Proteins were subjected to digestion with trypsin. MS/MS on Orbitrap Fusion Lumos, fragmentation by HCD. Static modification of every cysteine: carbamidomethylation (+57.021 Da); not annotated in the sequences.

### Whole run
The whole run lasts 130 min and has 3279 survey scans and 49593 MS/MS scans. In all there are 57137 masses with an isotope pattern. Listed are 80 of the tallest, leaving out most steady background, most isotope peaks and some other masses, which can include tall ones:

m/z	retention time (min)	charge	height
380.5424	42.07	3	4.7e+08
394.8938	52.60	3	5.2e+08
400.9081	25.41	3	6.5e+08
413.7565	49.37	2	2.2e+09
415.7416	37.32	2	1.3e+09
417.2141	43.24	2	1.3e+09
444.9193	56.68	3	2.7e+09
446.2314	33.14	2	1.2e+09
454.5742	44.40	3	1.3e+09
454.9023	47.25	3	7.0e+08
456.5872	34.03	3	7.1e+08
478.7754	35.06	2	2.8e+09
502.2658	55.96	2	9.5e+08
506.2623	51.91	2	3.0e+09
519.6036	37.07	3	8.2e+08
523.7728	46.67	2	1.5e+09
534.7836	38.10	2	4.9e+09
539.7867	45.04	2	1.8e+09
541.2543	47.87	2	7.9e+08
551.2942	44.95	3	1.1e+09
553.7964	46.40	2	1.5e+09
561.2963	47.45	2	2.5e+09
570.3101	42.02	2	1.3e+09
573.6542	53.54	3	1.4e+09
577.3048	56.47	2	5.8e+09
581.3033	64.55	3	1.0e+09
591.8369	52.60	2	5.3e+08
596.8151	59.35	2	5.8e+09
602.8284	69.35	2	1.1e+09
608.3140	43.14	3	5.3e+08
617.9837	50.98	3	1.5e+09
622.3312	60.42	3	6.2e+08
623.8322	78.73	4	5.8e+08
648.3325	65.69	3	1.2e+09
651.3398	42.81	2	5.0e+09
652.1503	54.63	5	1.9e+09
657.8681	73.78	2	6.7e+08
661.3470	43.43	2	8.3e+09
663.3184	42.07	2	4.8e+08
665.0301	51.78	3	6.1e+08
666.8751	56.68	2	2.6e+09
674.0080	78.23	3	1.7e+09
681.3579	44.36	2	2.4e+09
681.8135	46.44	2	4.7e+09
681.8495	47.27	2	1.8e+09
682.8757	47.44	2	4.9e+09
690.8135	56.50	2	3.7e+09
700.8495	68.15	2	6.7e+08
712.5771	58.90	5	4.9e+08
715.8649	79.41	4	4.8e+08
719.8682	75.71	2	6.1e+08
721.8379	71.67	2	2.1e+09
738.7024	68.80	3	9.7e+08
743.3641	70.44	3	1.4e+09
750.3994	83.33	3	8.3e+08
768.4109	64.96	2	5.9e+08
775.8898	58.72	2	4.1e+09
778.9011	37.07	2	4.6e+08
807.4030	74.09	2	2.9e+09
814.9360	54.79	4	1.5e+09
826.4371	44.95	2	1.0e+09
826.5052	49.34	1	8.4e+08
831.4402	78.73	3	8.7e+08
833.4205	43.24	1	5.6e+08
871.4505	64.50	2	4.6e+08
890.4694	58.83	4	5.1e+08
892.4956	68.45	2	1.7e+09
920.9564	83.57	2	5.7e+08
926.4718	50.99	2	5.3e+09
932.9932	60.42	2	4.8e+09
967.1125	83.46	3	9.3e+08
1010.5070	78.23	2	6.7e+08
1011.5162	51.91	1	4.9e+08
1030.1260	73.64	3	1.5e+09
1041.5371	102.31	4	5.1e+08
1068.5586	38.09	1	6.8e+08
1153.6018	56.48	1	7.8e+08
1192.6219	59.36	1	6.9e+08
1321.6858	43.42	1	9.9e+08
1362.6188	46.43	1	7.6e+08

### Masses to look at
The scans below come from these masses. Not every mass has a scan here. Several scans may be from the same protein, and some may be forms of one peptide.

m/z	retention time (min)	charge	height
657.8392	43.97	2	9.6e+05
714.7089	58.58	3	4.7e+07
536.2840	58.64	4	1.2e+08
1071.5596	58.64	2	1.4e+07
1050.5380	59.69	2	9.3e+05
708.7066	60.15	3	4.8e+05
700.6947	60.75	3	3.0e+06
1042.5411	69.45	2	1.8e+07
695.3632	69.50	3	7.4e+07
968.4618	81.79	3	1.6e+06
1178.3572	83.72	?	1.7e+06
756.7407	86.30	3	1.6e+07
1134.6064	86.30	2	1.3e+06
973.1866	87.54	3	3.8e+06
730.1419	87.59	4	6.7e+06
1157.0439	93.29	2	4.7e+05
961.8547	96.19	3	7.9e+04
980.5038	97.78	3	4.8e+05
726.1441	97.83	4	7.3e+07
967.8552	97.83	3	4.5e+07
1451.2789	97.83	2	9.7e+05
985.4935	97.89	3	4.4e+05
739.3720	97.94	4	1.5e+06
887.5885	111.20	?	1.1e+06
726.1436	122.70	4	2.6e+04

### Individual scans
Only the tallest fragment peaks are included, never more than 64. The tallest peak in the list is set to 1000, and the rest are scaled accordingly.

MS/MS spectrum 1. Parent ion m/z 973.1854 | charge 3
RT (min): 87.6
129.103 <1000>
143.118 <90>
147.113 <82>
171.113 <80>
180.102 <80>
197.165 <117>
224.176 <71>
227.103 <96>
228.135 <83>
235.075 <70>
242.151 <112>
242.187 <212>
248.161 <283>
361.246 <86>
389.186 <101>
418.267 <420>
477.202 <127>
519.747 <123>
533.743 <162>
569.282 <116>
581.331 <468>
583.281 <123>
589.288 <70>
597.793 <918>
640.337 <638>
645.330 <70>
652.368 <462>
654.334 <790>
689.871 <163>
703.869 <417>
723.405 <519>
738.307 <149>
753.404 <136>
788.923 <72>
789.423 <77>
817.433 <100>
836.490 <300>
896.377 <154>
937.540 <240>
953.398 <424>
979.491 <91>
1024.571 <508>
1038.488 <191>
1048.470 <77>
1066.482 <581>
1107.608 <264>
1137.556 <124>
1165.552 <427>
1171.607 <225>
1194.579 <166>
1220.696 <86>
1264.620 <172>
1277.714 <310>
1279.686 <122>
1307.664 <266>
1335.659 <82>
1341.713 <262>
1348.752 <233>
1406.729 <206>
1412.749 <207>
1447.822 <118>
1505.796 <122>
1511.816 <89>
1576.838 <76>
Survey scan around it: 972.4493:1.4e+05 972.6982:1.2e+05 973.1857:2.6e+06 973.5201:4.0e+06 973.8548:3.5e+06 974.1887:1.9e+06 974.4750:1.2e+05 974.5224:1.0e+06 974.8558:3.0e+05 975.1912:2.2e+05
Proposed peptides:
#1 KLPETGTHDSAGLVVAGLM[Oxidation]STLAAYGLTK	firm, 99%
Fragment assignments: 129.103 = y1-H2O; 143.118 = internal GL-CO; 147.113 = y1; 171.113 = internal GL; 224.176 = b2-H2O; 227.103 = internal PE; 228.135 = internal VAG; 235.075 = internal M[Oxidation]S; 242.151 = internal AGL; 242.187 = b2; 248.161 = y2; 361.246 = y3; 389.186 = internal AGLM[Oxidation]; 418.267 = y4; 569.282 = b11^2+; 581.331 = y5; 597.793 = b12^2+; 645.330 = b13-H2O^2+; 652.368 = y6; 654.334 = b13^2+; 703.869 = b14^2+; 723.405 = y7; 753.404 = b15^2+; 788.923 = b16^2+; 789.423 = b16^2+ isotope; 817.433 = b17^2+; 836.490 = y8; 937.540 = y9; 979.491 = b9; 1024.571 = y10; 1107.608 = y11-CH4SO; 1137.556 = b11; 1171.607 = y11; 1194.579 = b12; 1220.696 = y12-CH4SO; 1277.714 = y13-CH4SO; 1307.664 = b13; 1341.713 = y13; 1348.752 = y14-CH4SO; 1406.729 = b14; 1412.749 = y14; 1447.822 = y15-CH4SO; 1505.796 = b15; 1511.816 = y15; 1576.838 = b16

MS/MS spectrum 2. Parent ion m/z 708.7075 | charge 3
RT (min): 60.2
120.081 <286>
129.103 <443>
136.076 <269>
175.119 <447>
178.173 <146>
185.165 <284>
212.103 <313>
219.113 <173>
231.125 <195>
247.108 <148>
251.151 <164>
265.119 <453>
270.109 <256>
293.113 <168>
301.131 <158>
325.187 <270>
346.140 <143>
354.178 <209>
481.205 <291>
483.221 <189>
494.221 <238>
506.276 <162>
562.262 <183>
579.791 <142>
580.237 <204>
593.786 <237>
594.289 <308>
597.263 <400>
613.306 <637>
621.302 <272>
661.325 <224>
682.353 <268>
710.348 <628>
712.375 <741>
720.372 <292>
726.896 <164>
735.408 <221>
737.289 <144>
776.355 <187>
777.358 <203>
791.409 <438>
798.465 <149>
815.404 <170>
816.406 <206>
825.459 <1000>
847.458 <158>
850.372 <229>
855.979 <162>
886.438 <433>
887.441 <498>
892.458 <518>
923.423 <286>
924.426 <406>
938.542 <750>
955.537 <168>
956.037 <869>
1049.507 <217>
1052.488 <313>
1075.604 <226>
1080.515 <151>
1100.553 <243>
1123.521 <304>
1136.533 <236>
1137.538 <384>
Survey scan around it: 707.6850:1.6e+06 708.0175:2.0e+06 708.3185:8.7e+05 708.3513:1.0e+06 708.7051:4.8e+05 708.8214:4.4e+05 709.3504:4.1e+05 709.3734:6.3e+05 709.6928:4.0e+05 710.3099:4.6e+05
Proposed peptides:
#1 AKHYGYTDLHLLVGND[Dehydrated]GLR	speculative, 35%
Fragment assignments: 136.076 = Imm-Y; 175.119 = y1; 593.786 = b10^2+; 594.289 = b10^2+ isotope; 613.306 = y6; 712.375 = y7; 825.459 = y8; 938.542 = y9; 1049.507 = b9; 1075.604 = y10

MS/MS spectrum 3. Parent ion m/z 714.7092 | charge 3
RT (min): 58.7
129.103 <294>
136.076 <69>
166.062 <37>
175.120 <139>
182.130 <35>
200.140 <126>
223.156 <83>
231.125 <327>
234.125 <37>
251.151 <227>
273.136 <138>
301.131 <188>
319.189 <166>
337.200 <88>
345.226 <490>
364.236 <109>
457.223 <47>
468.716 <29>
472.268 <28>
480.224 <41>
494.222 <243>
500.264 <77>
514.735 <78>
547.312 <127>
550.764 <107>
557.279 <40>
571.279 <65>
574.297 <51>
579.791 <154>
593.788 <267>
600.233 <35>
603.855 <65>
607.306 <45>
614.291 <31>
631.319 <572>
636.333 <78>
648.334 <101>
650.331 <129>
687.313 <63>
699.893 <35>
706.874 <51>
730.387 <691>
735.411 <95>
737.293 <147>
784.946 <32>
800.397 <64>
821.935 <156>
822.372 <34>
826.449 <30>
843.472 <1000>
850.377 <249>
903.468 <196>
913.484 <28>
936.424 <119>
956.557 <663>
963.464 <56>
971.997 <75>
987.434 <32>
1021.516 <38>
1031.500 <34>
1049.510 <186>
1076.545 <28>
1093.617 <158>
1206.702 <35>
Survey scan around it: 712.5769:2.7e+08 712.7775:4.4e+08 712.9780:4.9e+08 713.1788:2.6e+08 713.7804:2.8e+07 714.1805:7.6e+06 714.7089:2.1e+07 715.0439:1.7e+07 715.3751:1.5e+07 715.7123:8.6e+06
Proposed peptides:
#1 AKHYGYTDLHLLVGNDGLR	firm, 99%
Fragment assignments: 136.076 = Imm-Y; 175.120 = y1; 182.130 = b2-H2O; 200.140 = b2; 223.156 = internal LH-CO; 251.151 = internal LH; 273.136 = internal HY-CO; 301.131 = internal HY; 319.189 = b3-H2O; 337.200 = b3; 345.226 = y3; 364.236 = internal LHL; 468.716 = b8^2+; 472.268 = a4; 500.264 = b4; 547.312 = y10^2+; 574.297 = y5; 593.788 = b10^2+; 603.855 = y11^2+; 614.291 = y6-NH3; 631.319 = y6; 648.334 = y17^3+; 650.331 = b11^2+; 706.874 = b12^2+; 730.387 = y7; 821.935 = y15^2+; 826.449 = y8-NH3; 843.472 = y8; 903.468 = y16^2+; 936.424 = b8; 956.557 = y9; 971.997 = y17^2+; 1021.516 = a9; 1031.500 = b9-H2O; 1049.510 = b9; 1093.617 = y10; 1206.702 = y11

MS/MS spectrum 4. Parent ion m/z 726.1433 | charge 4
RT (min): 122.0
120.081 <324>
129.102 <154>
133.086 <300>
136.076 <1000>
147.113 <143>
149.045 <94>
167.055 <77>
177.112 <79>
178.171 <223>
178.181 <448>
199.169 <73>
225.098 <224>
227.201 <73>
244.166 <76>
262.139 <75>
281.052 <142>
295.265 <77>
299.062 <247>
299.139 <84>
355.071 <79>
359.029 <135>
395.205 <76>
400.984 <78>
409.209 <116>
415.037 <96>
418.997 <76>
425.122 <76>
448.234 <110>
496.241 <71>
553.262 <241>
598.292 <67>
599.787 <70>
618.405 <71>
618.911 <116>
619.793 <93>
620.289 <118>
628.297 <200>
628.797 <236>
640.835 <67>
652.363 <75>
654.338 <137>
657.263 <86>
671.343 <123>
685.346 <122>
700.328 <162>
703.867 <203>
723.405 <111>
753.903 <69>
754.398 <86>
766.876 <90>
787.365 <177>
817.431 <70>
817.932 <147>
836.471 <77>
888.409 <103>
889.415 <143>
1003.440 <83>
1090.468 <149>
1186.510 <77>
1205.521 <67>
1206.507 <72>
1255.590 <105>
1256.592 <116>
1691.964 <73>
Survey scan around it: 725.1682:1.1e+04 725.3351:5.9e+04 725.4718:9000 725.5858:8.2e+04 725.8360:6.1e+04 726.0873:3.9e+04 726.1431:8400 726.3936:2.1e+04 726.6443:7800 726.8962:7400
Against scan 1, this peptide measures about 15.99 Da lighter. The peaks in common include that scan's b13^2+, b14^2+, b17^2+, y1, y6 and y7.
Proposed peptides:
#1 KLPETGTHDSAGLVVAGLMSTLAAYGLTK	good, 90%
Fragment assignments: 129.102 = y1-H2O; 136.076 = Imm-Y; 147.113 = y1; 652.363 = y6; 654.338 = b13^2+; 703.867 = b14^2+; 723.405 = y7; 817.431 = b17^2+
Apparently also in the isolation window: SHGLKPMAFNDGIYYNSDTSFGSFDK (4+, m/z 725.33): 225.098 = b2; 262.139 = y2; 395.205 = b4; 409.209 = y3; 496.241 = y4; 553.262 = y5; 700.328 = y6; 787.365 = y7; 888.409 = y8; 1003.440 = y9; 1090.468 = y10; 1255.590 = b12

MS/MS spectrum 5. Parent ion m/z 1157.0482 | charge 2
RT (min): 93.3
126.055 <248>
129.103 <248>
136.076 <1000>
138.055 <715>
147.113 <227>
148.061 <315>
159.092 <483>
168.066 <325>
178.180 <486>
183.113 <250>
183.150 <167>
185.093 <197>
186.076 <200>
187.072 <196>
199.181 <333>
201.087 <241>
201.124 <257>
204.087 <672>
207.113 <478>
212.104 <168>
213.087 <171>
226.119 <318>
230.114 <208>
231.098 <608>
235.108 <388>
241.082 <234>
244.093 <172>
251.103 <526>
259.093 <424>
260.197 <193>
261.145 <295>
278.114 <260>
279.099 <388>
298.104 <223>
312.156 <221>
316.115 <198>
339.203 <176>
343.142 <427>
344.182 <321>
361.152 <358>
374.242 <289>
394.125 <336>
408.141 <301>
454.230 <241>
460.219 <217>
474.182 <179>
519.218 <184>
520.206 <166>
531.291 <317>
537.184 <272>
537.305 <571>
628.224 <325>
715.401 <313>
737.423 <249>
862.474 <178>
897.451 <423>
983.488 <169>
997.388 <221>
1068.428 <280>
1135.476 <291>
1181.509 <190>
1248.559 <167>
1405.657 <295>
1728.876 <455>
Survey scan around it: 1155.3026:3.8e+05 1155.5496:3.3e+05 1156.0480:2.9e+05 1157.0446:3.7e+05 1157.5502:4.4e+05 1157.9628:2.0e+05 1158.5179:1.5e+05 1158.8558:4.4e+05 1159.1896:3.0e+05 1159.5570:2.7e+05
Proposed peptides:
#1 AYYDDPNGTALTQAEVTELIE	good, 90%
Fragment assignments: 136.076 = Imm-Y; 148.061 = y1; 207.113 = a2; 235.108 = b2; 261.145 = y2; 628.224 = b5; 997.388 = b9; 1068.428 = b10; 1181.509 = b11

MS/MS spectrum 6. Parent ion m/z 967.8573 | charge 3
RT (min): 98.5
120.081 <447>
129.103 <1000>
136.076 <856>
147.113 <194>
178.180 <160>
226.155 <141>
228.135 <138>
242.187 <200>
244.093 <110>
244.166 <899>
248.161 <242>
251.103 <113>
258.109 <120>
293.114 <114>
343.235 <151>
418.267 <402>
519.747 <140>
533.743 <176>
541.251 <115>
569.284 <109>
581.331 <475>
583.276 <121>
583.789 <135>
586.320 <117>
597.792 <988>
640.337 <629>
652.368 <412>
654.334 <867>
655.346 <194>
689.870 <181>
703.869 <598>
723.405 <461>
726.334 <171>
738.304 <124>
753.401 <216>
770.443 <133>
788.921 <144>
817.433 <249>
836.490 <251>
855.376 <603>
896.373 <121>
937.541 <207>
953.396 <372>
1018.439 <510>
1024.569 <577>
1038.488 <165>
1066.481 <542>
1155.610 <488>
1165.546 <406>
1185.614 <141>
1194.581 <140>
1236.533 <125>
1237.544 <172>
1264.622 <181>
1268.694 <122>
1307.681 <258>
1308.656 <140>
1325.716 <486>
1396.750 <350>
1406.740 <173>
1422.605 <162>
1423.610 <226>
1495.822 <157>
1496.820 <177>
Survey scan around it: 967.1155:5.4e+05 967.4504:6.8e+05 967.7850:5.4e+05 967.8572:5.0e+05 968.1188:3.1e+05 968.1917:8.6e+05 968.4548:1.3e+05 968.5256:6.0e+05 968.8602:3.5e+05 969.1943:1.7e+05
Same neutral mass as scan 4, in a different charge state, but 24 min earlier. The peaks in common include that scan's b13^2+, b14^2+, b17^2+, y1, y6 and y7.
Proposed peptides:
#1 KLPETGTHDSAGLVVAGLMSTLAAYGLTK	firm, 99%
Fragment assignments: 129.103 = y1-H2O; 136.076 = Imm-Y; 147.113 = y1; 228.135 = internal VAG; 242.187 = b2; 248.161 = y2; 343.235 = y3-H2O; 418.267 = y4; 569.284 = b11^2+; 581.331 = y5; 597.792 = b12^2+; 652.368 = y6; 654.334 = b13^2+; 689.870 = y14-H2O^2+; 703.869 = b14^2+; 723.405 = y7; 753.401 = b15^2+; 788.921 = b16^2+; 817.433 = b17^2+; 836.490 = y8; 937.541 = y9; 1024.569 = y10; 1155.610 = y11; 1194.581 = b12; 1268.694 = y12; 1325.716 = y13; 1396.750 = y14; 1406.740 = b14; 1495.822 = y15; 1496.820 = y15 isotope
Apparently also in the isolation window: HFANANAEYFAADYESAEQALNEVPK (3+, m/z 967.12): 244.166 = y2; 541.251 = b5; 586.320 = y5; 726.334 = b7; 770.443 = y7; 855.376 = b8; 1018.439 = b9; 1185.614 = y11; 1422.605 = b13

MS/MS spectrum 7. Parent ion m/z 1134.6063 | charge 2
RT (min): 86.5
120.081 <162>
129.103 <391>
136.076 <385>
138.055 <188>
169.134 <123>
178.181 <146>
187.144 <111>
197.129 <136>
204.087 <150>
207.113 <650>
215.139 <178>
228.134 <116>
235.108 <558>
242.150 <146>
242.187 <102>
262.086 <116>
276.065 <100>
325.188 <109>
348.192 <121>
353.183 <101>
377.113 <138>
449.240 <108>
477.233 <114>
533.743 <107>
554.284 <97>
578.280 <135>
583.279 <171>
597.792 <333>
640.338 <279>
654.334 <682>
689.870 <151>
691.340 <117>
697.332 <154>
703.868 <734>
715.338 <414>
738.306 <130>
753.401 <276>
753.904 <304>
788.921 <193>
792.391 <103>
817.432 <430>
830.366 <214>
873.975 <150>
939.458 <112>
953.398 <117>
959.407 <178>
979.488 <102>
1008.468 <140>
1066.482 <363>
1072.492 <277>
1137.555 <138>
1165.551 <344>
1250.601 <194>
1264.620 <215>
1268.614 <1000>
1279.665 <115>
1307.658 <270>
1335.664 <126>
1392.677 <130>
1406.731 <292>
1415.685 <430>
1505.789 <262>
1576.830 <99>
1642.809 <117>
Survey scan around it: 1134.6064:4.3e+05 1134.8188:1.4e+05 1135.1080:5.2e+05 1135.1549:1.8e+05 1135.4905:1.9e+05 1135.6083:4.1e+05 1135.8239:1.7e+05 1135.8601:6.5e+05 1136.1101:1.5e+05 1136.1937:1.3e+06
Relative to scan 4, this peptide measures about 633.35 Da lighter. Shared peaks include that scan's b13^2+, b14^2+ and b17^2+.
Proposed peptides:
#1 KLPETGTHDSAGLVVAGLMSTLA	good, 90%
Fragment assignments: 228.134 = internal VAG; 242.150 = internal AGL; 242.187 = b2; 597.792 = b12^2+; 654.334 = b13^2+; 703.868 = b14^2+; 753.401 = b15^2+; 753.904 = b15^2+ isotope; 788.921 = b16^2+; 817.432 = b17^2+; 873.975 = b18^2+; 979.488 = b9; 1137.555 = b11; 1279.665 = a13; 1307.658 = b13; 1406.731 = b14; 1505.789 = b15; 1576.830 = b16

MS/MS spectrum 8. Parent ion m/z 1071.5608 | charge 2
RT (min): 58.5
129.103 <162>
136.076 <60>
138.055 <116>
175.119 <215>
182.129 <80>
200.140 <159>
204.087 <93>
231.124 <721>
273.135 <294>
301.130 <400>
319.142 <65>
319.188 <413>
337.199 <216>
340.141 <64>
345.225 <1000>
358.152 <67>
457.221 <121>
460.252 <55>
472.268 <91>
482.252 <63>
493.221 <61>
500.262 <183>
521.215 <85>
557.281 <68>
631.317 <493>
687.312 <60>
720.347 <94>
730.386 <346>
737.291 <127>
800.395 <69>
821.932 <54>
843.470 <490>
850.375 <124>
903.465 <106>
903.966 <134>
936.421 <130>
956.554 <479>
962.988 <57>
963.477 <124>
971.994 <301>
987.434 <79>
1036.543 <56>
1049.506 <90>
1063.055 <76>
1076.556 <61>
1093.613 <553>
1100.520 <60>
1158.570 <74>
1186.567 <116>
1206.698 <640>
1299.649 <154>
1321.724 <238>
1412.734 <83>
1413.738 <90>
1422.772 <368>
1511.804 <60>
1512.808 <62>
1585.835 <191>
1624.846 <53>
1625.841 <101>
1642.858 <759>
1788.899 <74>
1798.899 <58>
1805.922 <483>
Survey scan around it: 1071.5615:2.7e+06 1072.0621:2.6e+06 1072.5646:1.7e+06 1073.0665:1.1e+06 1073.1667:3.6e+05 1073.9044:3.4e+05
Same neutral mass as scan 3, in a different charge state and at about the same time. Recurring here: that scan's y7, y8, y9, y10, y11, y15^2+, y16^2+ and y17^2+.
Proposed peptides:
#1 AKHYGYTDLHLLVGNDGLR	firm, 99%
Fragment assignments: 136.076 = Imm-Y; 175.119 = y1; 182.129 = b2-H2O; 200.140 = b2; 273.135 = internal HY-CO; 301.130 = internal HY; 319.188 = b3-H2O; 337.199 = b3; 345.225 = y3; 358.152 = internal HYG; 460.252 = y4; 472.268 = a4; 482.252 = b4-H2O; 500.262 = b4; 521.215 = internal HYGY; 557.281 = b5; 631.317 = y6; 720.347 = b6; 730.386 = y7; 821.932 = y15^2+; 843.470 = y8; 903.465 = y16^2+; 903.966 = y16^2+ isotope; 936.421 = b8; 956.554 = y9; 962.988 = y17-H2O^2+; 963.477 = y17-NH3^2+; 971.994 = y17^2+; 1049.506 = b9; 1063.055 = precursor-NH3^2+; 1093.613 = y10; 1158.570 = a10; 1186.567 = b10; 1206.698 = y11; 1299.649 = b11; 1321.724 = y12; 1412.734 = b12; 1413.738 = b12 isotope; 1422.772 = y13; 1511.804 = b13; 1512.808 = b13 isotope; 1585.835 = y14; 1624.846 = y15-H2O; 1625.841 = y15-NH3; 1642.858 = y15; 1788.899 = y16-NH3; 1805.922 = y16

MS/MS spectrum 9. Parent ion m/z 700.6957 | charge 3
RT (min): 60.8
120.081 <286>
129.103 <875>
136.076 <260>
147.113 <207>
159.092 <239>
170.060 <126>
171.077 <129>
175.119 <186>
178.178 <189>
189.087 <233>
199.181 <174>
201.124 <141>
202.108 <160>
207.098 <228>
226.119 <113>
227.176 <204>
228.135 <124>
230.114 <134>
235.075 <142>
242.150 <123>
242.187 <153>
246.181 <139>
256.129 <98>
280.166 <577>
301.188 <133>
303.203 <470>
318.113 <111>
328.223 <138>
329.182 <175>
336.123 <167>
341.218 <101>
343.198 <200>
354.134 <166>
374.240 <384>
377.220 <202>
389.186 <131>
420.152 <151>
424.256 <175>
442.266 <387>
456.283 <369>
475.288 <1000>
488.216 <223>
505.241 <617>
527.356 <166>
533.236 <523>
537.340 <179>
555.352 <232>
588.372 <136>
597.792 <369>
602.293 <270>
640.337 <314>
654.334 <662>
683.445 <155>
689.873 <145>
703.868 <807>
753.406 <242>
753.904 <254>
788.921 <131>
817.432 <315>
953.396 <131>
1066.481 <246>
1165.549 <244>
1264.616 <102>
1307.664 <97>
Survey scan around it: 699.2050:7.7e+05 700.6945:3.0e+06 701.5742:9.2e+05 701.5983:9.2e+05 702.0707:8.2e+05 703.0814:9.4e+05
Against scan 1, the neutral mass is about 817.47 Da lighter. Shared peaks include scan 1's b2, b12^2+, b13, b13^2+, b14^2+, b15^2+, b16^2+ and b17^2+. Shifted by that mass: scan 1's y10 to 207.098 (y2 here), y11 to 354.134 (y3 here).
Proposed peptides:
#1 KLPETGTHDSAGLVVAGLM[Oxidation]ST	good, 90%
Fragment assignments: 189.087 = y2-H2O; 207.098 = y2; 228.135 = internal VAG; 242.150 = internal AGL; 242.187 = b2; 329.182 = internal SAGL; 336.123 = y3-H2O; 341.218 = internal AGLV; 354.134 = y3; 389.186 = internal AGLM[Oxidation]; 597.792 = b12^2+; 654.334 = b13^2+; 703.868 = b14^2+; 753.406 = b15^2+; 753.904 = b15^2+ isotope; 788.921 = b16^2+; 817.432 = b17^2+; 1307.664 = b13

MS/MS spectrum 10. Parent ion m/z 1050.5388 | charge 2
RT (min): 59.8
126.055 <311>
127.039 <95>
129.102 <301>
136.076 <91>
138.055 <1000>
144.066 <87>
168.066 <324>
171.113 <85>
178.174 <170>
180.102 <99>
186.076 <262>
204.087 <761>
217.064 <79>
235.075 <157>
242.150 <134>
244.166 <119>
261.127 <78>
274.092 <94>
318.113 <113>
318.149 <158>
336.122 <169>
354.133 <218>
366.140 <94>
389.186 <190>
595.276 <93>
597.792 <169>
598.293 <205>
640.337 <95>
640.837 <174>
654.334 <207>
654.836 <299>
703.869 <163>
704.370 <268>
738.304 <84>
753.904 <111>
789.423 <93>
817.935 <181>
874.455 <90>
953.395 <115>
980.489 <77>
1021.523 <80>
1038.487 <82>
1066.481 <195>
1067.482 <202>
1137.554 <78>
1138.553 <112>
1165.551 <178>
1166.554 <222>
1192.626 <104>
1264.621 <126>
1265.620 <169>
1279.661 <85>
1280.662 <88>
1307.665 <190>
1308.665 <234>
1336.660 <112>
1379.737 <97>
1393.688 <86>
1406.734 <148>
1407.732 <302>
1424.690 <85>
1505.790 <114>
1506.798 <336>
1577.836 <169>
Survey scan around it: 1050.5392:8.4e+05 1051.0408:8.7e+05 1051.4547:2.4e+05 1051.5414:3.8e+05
Same neutral mass as scan 9, in a different charge state. Recurring here: that scan's b12^2+, b13, b13^2+, b14^2+ and y3.
Proposed peptides:
#1 KLPETGTHDSAGLVVAGLM[Oxidation]ST	good, 90%
Fragment assignments: 336.122 = y3-H2O; 354.133 = y3; 595.276 = y6; 597.792 = b12^2+; 598.293 = b12^2+ isotope; 654.334 = b13^2+; 654.836 = b13^2+ isotope; 703.869 = b14^2+; 704.370 = b14^2+ isotope; 1137.554 = b11; 1279.661 = a13; 1280.662 = a13 isotope; 1307.665 = b13; 1308.665 = b13 isotope; 1406.734 = b14; 1505.790 = b15

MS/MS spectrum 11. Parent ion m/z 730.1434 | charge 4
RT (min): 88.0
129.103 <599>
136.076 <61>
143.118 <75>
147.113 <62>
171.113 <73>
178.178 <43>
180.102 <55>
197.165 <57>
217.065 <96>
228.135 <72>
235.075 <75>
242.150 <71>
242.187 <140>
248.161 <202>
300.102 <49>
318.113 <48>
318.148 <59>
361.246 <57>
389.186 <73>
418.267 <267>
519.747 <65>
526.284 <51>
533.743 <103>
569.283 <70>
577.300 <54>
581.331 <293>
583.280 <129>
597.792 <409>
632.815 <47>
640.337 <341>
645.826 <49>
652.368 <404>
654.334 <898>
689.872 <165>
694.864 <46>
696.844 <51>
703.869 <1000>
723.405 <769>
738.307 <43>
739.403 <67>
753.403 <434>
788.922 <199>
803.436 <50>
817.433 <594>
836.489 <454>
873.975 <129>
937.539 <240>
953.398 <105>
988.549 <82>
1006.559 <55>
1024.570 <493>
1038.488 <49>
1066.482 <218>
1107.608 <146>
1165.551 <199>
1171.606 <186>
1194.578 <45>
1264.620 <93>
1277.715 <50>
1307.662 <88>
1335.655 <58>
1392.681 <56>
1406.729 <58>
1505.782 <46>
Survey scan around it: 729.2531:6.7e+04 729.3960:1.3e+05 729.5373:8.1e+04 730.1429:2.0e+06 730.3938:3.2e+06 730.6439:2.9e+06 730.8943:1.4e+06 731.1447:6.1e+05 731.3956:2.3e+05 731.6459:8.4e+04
The same neutral mass as scan 1, at another charge and at about the same time. Shared peaks include that scan's y4, y5, y6, y7, y8, y9, y10 and y11.
Proposed peptides:
#1 KLPETGTHDSAGLVVAGLM[Oxidation]STLAAYGLTK	firm, 99%
Fragment assignments: 129.103 = y1-H2O; 136.076 = Imm-Y; 143.118 = internal GL-CO; 147.113 = y1; 171.113 = internal GL; 217.065 = internal M[Oxidation]S-H2O; 228.135 = internal VAG; 235.075 = internal M[Oxidation]S; 242.150 = internal AGL; 242.187 = b2; 248.161 = y2; 318.148 = internal GLM[Oxidation]; 361.246 = y3; 389.186 = internal AGLM[Oxidation]; 418.267 = y4; 526.284 = b16^3+; 569.283 = b11^2+; 577.300 = y11-H2O^2+; 581.331 = y5; 597.792 = b12^2+; 645.826 = b13-NH3^2+; 652.368 = y6; 654.334 = b13^2+; 694.864 = b14-H2O^2+; 703.869 = b14^2+; 723.405 = y7; 753.403 = b15^2+; 788.922 = b16^2+; 817.433 = b17^2+; 836.489 = y8; 873.975 = b18^2+; 937.539 = y9; 1006.559 = y10-H2O; 1024.570 = y10; 1107.608 = y11-CH4SO; 1171.606 = y11; 1194.578 = b12; 1277.715 = y13-CH4SO; 1307.662 = b13; 1406.729 = b14

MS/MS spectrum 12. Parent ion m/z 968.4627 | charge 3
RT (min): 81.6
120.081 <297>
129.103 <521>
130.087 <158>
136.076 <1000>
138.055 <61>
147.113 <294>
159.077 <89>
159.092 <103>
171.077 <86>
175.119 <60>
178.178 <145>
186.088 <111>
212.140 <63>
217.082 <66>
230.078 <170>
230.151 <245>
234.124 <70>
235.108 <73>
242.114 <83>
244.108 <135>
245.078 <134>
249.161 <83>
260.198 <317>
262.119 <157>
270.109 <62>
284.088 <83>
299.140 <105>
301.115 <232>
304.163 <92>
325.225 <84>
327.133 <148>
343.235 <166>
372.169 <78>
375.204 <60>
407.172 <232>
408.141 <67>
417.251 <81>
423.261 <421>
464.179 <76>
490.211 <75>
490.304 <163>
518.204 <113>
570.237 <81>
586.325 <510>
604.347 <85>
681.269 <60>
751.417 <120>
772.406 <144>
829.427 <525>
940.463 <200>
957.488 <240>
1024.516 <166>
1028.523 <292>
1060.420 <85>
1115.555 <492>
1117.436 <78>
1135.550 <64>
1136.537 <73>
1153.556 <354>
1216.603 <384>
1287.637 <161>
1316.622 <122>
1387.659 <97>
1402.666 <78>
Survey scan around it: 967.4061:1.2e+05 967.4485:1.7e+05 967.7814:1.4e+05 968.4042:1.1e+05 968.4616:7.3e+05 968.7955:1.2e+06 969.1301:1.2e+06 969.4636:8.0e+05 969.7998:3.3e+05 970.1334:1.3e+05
Proposed peptides:
#1 TKIFNFGTDEYANDATSAQGWYYLK	firm, 99%
Fragment assignments: 120.081 = Imm-F; 129.103 = y1-H2O; 130.087 = y1-NH3; 136.076 = Imm-Y; 147.113 = y1; 159.077 = internal GT; 159.092 = Imm-W; 186.088 = internal AN; 212.140 = b2-H2O; 217.082 = internal TD; 230.078 = internal ND; 230.151 = b2; 234.124 = internal FN-CO; 235.108 = internal YA; 244.108 = internal GW; 245.078 = internal DE; 260.198 = y2; 262.119 = internal FN; 299.140 = internal YY-CO; 301.115 = internal AND; 325.225 = b3-H2O; 327.133 = internal YY; 343.235 = b3; 372.169 = internal QGW; 375.204 = internal IFN; 407.172 = internal GWY; 408.141 = internal DEY; 423.261 = y3; 464.179 = internal YAND; 490.304 = b4; 570.237 = internal GWYY; 586.325 = y4; 604.347 = b5; 751.417 = b6; 772.406 = y5; 829.427 = y6; 940.463 = y7-NH3; 957.488 = y7; 1024.516 = b9; 1028.523 = y8; 1115.555 = y9; 1135.550 = b10-H2O; 1136.537 = b10-NH3; 1153.556 = b10; 1216.603 = y10; 1287.637 = y11; 1316.622 = b11; 1387.659 = b12; 1402.666 = y12

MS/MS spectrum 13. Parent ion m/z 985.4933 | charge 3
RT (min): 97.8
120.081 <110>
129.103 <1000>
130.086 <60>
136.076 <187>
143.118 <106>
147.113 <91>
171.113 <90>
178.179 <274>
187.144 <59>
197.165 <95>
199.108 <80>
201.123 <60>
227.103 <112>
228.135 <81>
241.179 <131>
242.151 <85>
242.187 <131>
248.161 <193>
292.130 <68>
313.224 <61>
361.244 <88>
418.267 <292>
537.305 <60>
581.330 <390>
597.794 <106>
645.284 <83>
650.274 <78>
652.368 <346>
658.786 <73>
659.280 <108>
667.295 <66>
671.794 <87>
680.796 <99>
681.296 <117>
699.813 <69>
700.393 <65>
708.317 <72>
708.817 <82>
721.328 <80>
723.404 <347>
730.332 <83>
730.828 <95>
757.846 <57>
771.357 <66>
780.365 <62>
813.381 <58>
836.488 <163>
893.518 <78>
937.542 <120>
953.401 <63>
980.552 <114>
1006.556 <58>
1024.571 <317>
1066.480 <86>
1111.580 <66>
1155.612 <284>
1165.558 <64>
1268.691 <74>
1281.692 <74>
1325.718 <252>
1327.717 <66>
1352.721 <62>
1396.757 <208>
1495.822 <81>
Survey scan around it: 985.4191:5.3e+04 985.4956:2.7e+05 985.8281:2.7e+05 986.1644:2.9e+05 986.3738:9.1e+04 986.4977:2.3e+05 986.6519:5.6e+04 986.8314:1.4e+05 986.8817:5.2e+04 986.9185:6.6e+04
Compared with scan 6, the neutral mass is about 52.91 Da heavier. The peaks in common include that scan's y8, y9, y10, y11, y12, y13, y14 and y15. Moved by the same mass, divided by the ion's charge: scan 6's b13^2+ to 680.796, b14^2+ to 730.332.
Proposed peptides:
#1 KLPETGTHDSAGLVVAGLMSTLAAYGLTK with an iron(III) ion in place of three protons (+52.911 Da); the site is not settled	good, 90%
Fragment assignments: 129.103 = y1-H2O; 130.086 = y1-NH3; 136.076 = Imm-Y; 143.118 = internal GL-CO; 147.113 = y1; 171.113 = internal GL; 199.108 = internal PE-CO; 201.123 = y4-NH3^2+; 227.103 = internal PE; 228.135 = internal VAG; 242.151 = internal AGL; 242.187 = b2; 248.161 = y2; 292.130 = internal AYG; 361.244 = y3; 418.267 = y4; 581.330 = y5; 652.368 = y6; 680.796 = b13^2+; 681.296 = b13^2+ isotope; 723.404 = y7; 730.332 = b14^2+; 730.828 = b14^2+ isotope; 836.488 = y8; 937.542 = y9; 1006.556 = y10-H2O; 1024.571 = y10; 1155.612 = y11; 1268.691 = y12; 1325.718 = y13; 1396.757 = y14; 1495.822 = y15

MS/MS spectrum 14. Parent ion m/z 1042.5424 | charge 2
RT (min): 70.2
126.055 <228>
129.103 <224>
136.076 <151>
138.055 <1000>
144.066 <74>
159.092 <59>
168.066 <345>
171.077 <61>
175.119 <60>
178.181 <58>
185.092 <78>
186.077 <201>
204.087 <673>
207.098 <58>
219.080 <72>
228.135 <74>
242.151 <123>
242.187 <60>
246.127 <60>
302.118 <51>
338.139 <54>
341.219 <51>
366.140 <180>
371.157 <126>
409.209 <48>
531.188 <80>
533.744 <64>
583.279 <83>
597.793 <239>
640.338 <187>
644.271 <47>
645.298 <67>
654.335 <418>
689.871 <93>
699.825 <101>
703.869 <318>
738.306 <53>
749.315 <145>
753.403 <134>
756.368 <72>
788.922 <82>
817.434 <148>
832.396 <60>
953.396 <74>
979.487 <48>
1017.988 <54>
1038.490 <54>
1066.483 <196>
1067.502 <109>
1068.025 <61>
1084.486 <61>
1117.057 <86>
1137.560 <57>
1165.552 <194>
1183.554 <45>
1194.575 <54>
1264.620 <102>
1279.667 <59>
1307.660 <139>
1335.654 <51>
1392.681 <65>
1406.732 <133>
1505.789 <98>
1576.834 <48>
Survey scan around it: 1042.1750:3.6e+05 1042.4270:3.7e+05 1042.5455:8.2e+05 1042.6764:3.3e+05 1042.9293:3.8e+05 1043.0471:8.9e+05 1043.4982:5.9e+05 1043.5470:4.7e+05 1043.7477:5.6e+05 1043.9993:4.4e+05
Compared with scan 10, this peptide measures about 15.99 Da lighter. Shared peaks include scan 10's b11, b12^2+, b13, b13^2+, b14, b14^2+ and b15. Shifted by that mass: that scan's y3 to 338.139.
Proposed peptides:
#1 KLPETGTHDSAGLVVAGLMST	firm, 99%
Fragment assignments: 207.098 = y2; 228.135 = internal VAG; 242.151 = internal AGL; 242.187 = b2; 338.139 = y3; 341.219 = internal AGLV; 597.793 = b12^2+; 654.335 = b13^2+; 703.869 = b14^2+; 753.403 = b15^2+; 788.922 = b16^2+; 817.434 = b17^2+; 979.487 = b9; 1137.560 = b11; 1194.575 = b12; 1279.667 = a13; 1307.660 = b13; 1406.732 = b14; 1505.789 = b15; 1576.834 = b16

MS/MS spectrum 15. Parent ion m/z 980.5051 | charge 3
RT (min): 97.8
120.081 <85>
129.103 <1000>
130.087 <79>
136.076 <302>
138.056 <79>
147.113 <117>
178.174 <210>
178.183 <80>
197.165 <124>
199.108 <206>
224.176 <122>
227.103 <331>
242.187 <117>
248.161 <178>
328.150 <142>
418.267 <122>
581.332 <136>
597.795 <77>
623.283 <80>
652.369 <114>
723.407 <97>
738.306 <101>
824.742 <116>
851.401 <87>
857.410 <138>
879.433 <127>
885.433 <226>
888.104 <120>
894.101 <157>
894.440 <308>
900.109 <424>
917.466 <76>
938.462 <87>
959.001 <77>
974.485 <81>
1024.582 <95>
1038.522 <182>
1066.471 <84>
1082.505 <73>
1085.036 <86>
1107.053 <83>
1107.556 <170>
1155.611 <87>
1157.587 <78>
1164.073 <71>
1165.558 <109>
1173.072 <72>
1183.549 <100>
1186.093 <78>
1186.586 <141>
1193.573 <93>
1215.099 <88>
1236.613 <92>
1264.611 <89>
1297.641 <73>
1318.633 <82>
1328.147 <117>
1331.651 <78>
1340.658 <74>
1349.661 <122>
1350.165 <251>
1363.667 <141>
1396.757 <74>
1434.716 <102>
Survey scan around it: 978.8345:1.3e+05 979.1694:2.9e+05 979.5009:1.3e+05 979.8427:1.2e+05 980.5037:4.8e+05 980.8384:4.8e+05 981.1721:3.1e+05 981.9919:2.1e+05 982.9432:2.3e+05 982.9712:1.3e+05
Proposed peptides: no peptide assigned

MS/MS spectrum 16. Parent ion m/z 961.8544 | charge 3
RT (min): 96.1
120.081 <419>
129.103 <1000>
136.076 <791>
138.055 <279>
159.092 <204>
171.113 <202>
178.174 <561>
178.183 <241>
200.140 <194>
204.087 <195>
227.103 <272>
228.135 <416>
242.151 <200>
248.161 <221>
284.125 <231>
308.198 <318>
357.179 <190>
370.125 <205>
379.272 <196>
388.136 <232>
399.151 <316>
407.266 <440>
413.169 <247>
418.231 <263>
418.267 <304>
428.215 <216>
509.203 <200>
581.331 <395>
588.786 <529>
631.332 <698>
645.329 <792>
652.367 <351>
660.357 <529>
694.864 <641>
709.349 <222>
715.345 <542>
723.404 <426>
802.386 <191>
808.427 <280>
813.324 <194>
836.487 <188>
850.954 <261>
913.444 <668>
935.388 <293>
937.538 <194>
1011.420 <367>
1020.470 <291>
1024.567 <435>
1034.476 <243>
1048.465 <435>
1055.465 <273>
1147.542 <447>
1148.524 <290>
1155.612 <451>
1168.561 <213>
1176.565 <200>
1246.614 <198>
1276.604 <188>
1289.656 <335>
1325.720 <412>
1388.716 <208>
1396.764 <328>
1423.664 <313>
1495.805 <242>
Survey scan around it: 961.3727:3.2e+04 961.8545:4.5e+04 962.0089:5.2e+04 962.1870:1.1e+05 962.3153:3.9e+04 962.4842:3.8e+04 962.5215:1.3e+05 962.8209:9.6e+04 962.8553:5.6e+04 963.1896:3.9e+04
Proposed peptides:
#1 KLPETGTHD[Dehydrated]SAGLVVAGLMSTLAAYGLTK	tentative, 40%
#2 KLPET[Dehydrated]GTHDSAGLVVAGLMSTLAAYGLTK	speculative, 15%
#3 KLPETGT[Dehydrated]HDSAGLVVAGLMSTLAAYGLTK	speculative, 15%
#4 KLPETGTHDS[Dehydrated]AGLVVAGLMSTLAAYGLTK	speculative, 10%
Fragment assignments under the best match: 129.103 = y1-H2O; 136.076 = Imm-Y; 228.135 = internal VAG; 242.151 = internal AGL; 248.161 = y2; 418.267 = y4; 581.331 = y5; 588.786 = b12^2+; 645.329 = b13^2+; 652.367 = y6; 694.864 = b14^2+; 723.404 = y7; 808.427 = b17^2+; 836.487 = y8; 937.538 = y9; 1024.567 = y10; 1155.612 = y11; 1176.565 = b12; 1289.656 = b13; 1325.720 = y13; 1388.716 = b14; 1396.764 = y14

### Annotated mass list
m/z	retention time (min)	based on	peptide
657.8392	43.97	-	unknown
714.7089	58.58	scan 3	AKHYGYTDLHLLVGNDGLR
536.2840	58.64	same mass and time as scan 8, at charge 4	AKHYGYTDLHLLVGNDGLR
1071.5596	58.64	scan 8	AKHYGYTDLHLLVGNDGLR
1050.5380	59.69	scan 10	KLPETGTHDSAGLVVAGLM[Oxidation]ST
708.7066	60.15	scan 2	AKHYGYTDLHLLVGND[Dehydrated]GLR (only a guess)
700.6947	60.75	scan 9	KLPETGTHDSAGLVVAGLM[Oxidation]ST
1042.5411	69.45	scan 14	KLPETGTHDSAGLVVAGLMST
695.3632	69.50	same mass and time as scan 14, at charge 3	KLPETGTHDSAGLVVAGLMST
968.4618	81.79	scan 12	TKIFNFGTDEYANDATSAQGWYYLK
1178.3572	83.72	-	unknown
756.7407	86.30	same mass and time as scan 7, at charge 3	KLPETGTHDSAGLVVAGLMSTLA
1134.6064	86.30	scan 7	KLPETGTHDSAGLVVAGLMSTLA
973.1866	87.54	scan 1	KLPETGTHDSAGLVVAGLM[Oxidation]STLAAYGLTK
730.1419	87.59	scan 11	KLPETGTHDSAGLVVAGLM[Oxidation]STLAAYGLTK
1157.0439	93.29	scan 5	AYYDDPNGTALTQAEVTELIE
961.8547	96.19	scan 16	KLPETGTHD[Dehydrated]SAGLVVAGLMSTLAAYGLTK (only a guess)
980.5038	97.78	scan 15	unknown
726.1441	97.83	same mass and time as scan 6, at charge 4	KLPETGTHDSAGLVVAGLMSTLAAYGLTK
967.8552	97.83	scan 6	KLPETGTHDSAGLVVAGLMSTLAAYGLTK
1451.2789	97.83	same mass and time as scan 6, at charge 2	KLPETGTHDSAGLVVAGLMSTLAAYGLTK
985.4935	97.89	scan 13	KLPETGTHDSAGLVVAGLMSTLAAYGLTK + an iron(III) ion in place of three protons (+52.911 Da) (site open)
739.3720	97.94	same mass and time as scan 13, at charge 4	KLPETGTHDSAGLVVAGLMSTLAAYGLTK with an iron(III) ion in place of three protons (+52.911 Da); the site is not settled
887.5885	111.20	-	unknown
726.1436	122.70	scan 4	KLPETGTHDSAGLVVAGLMSTLAAYGLTK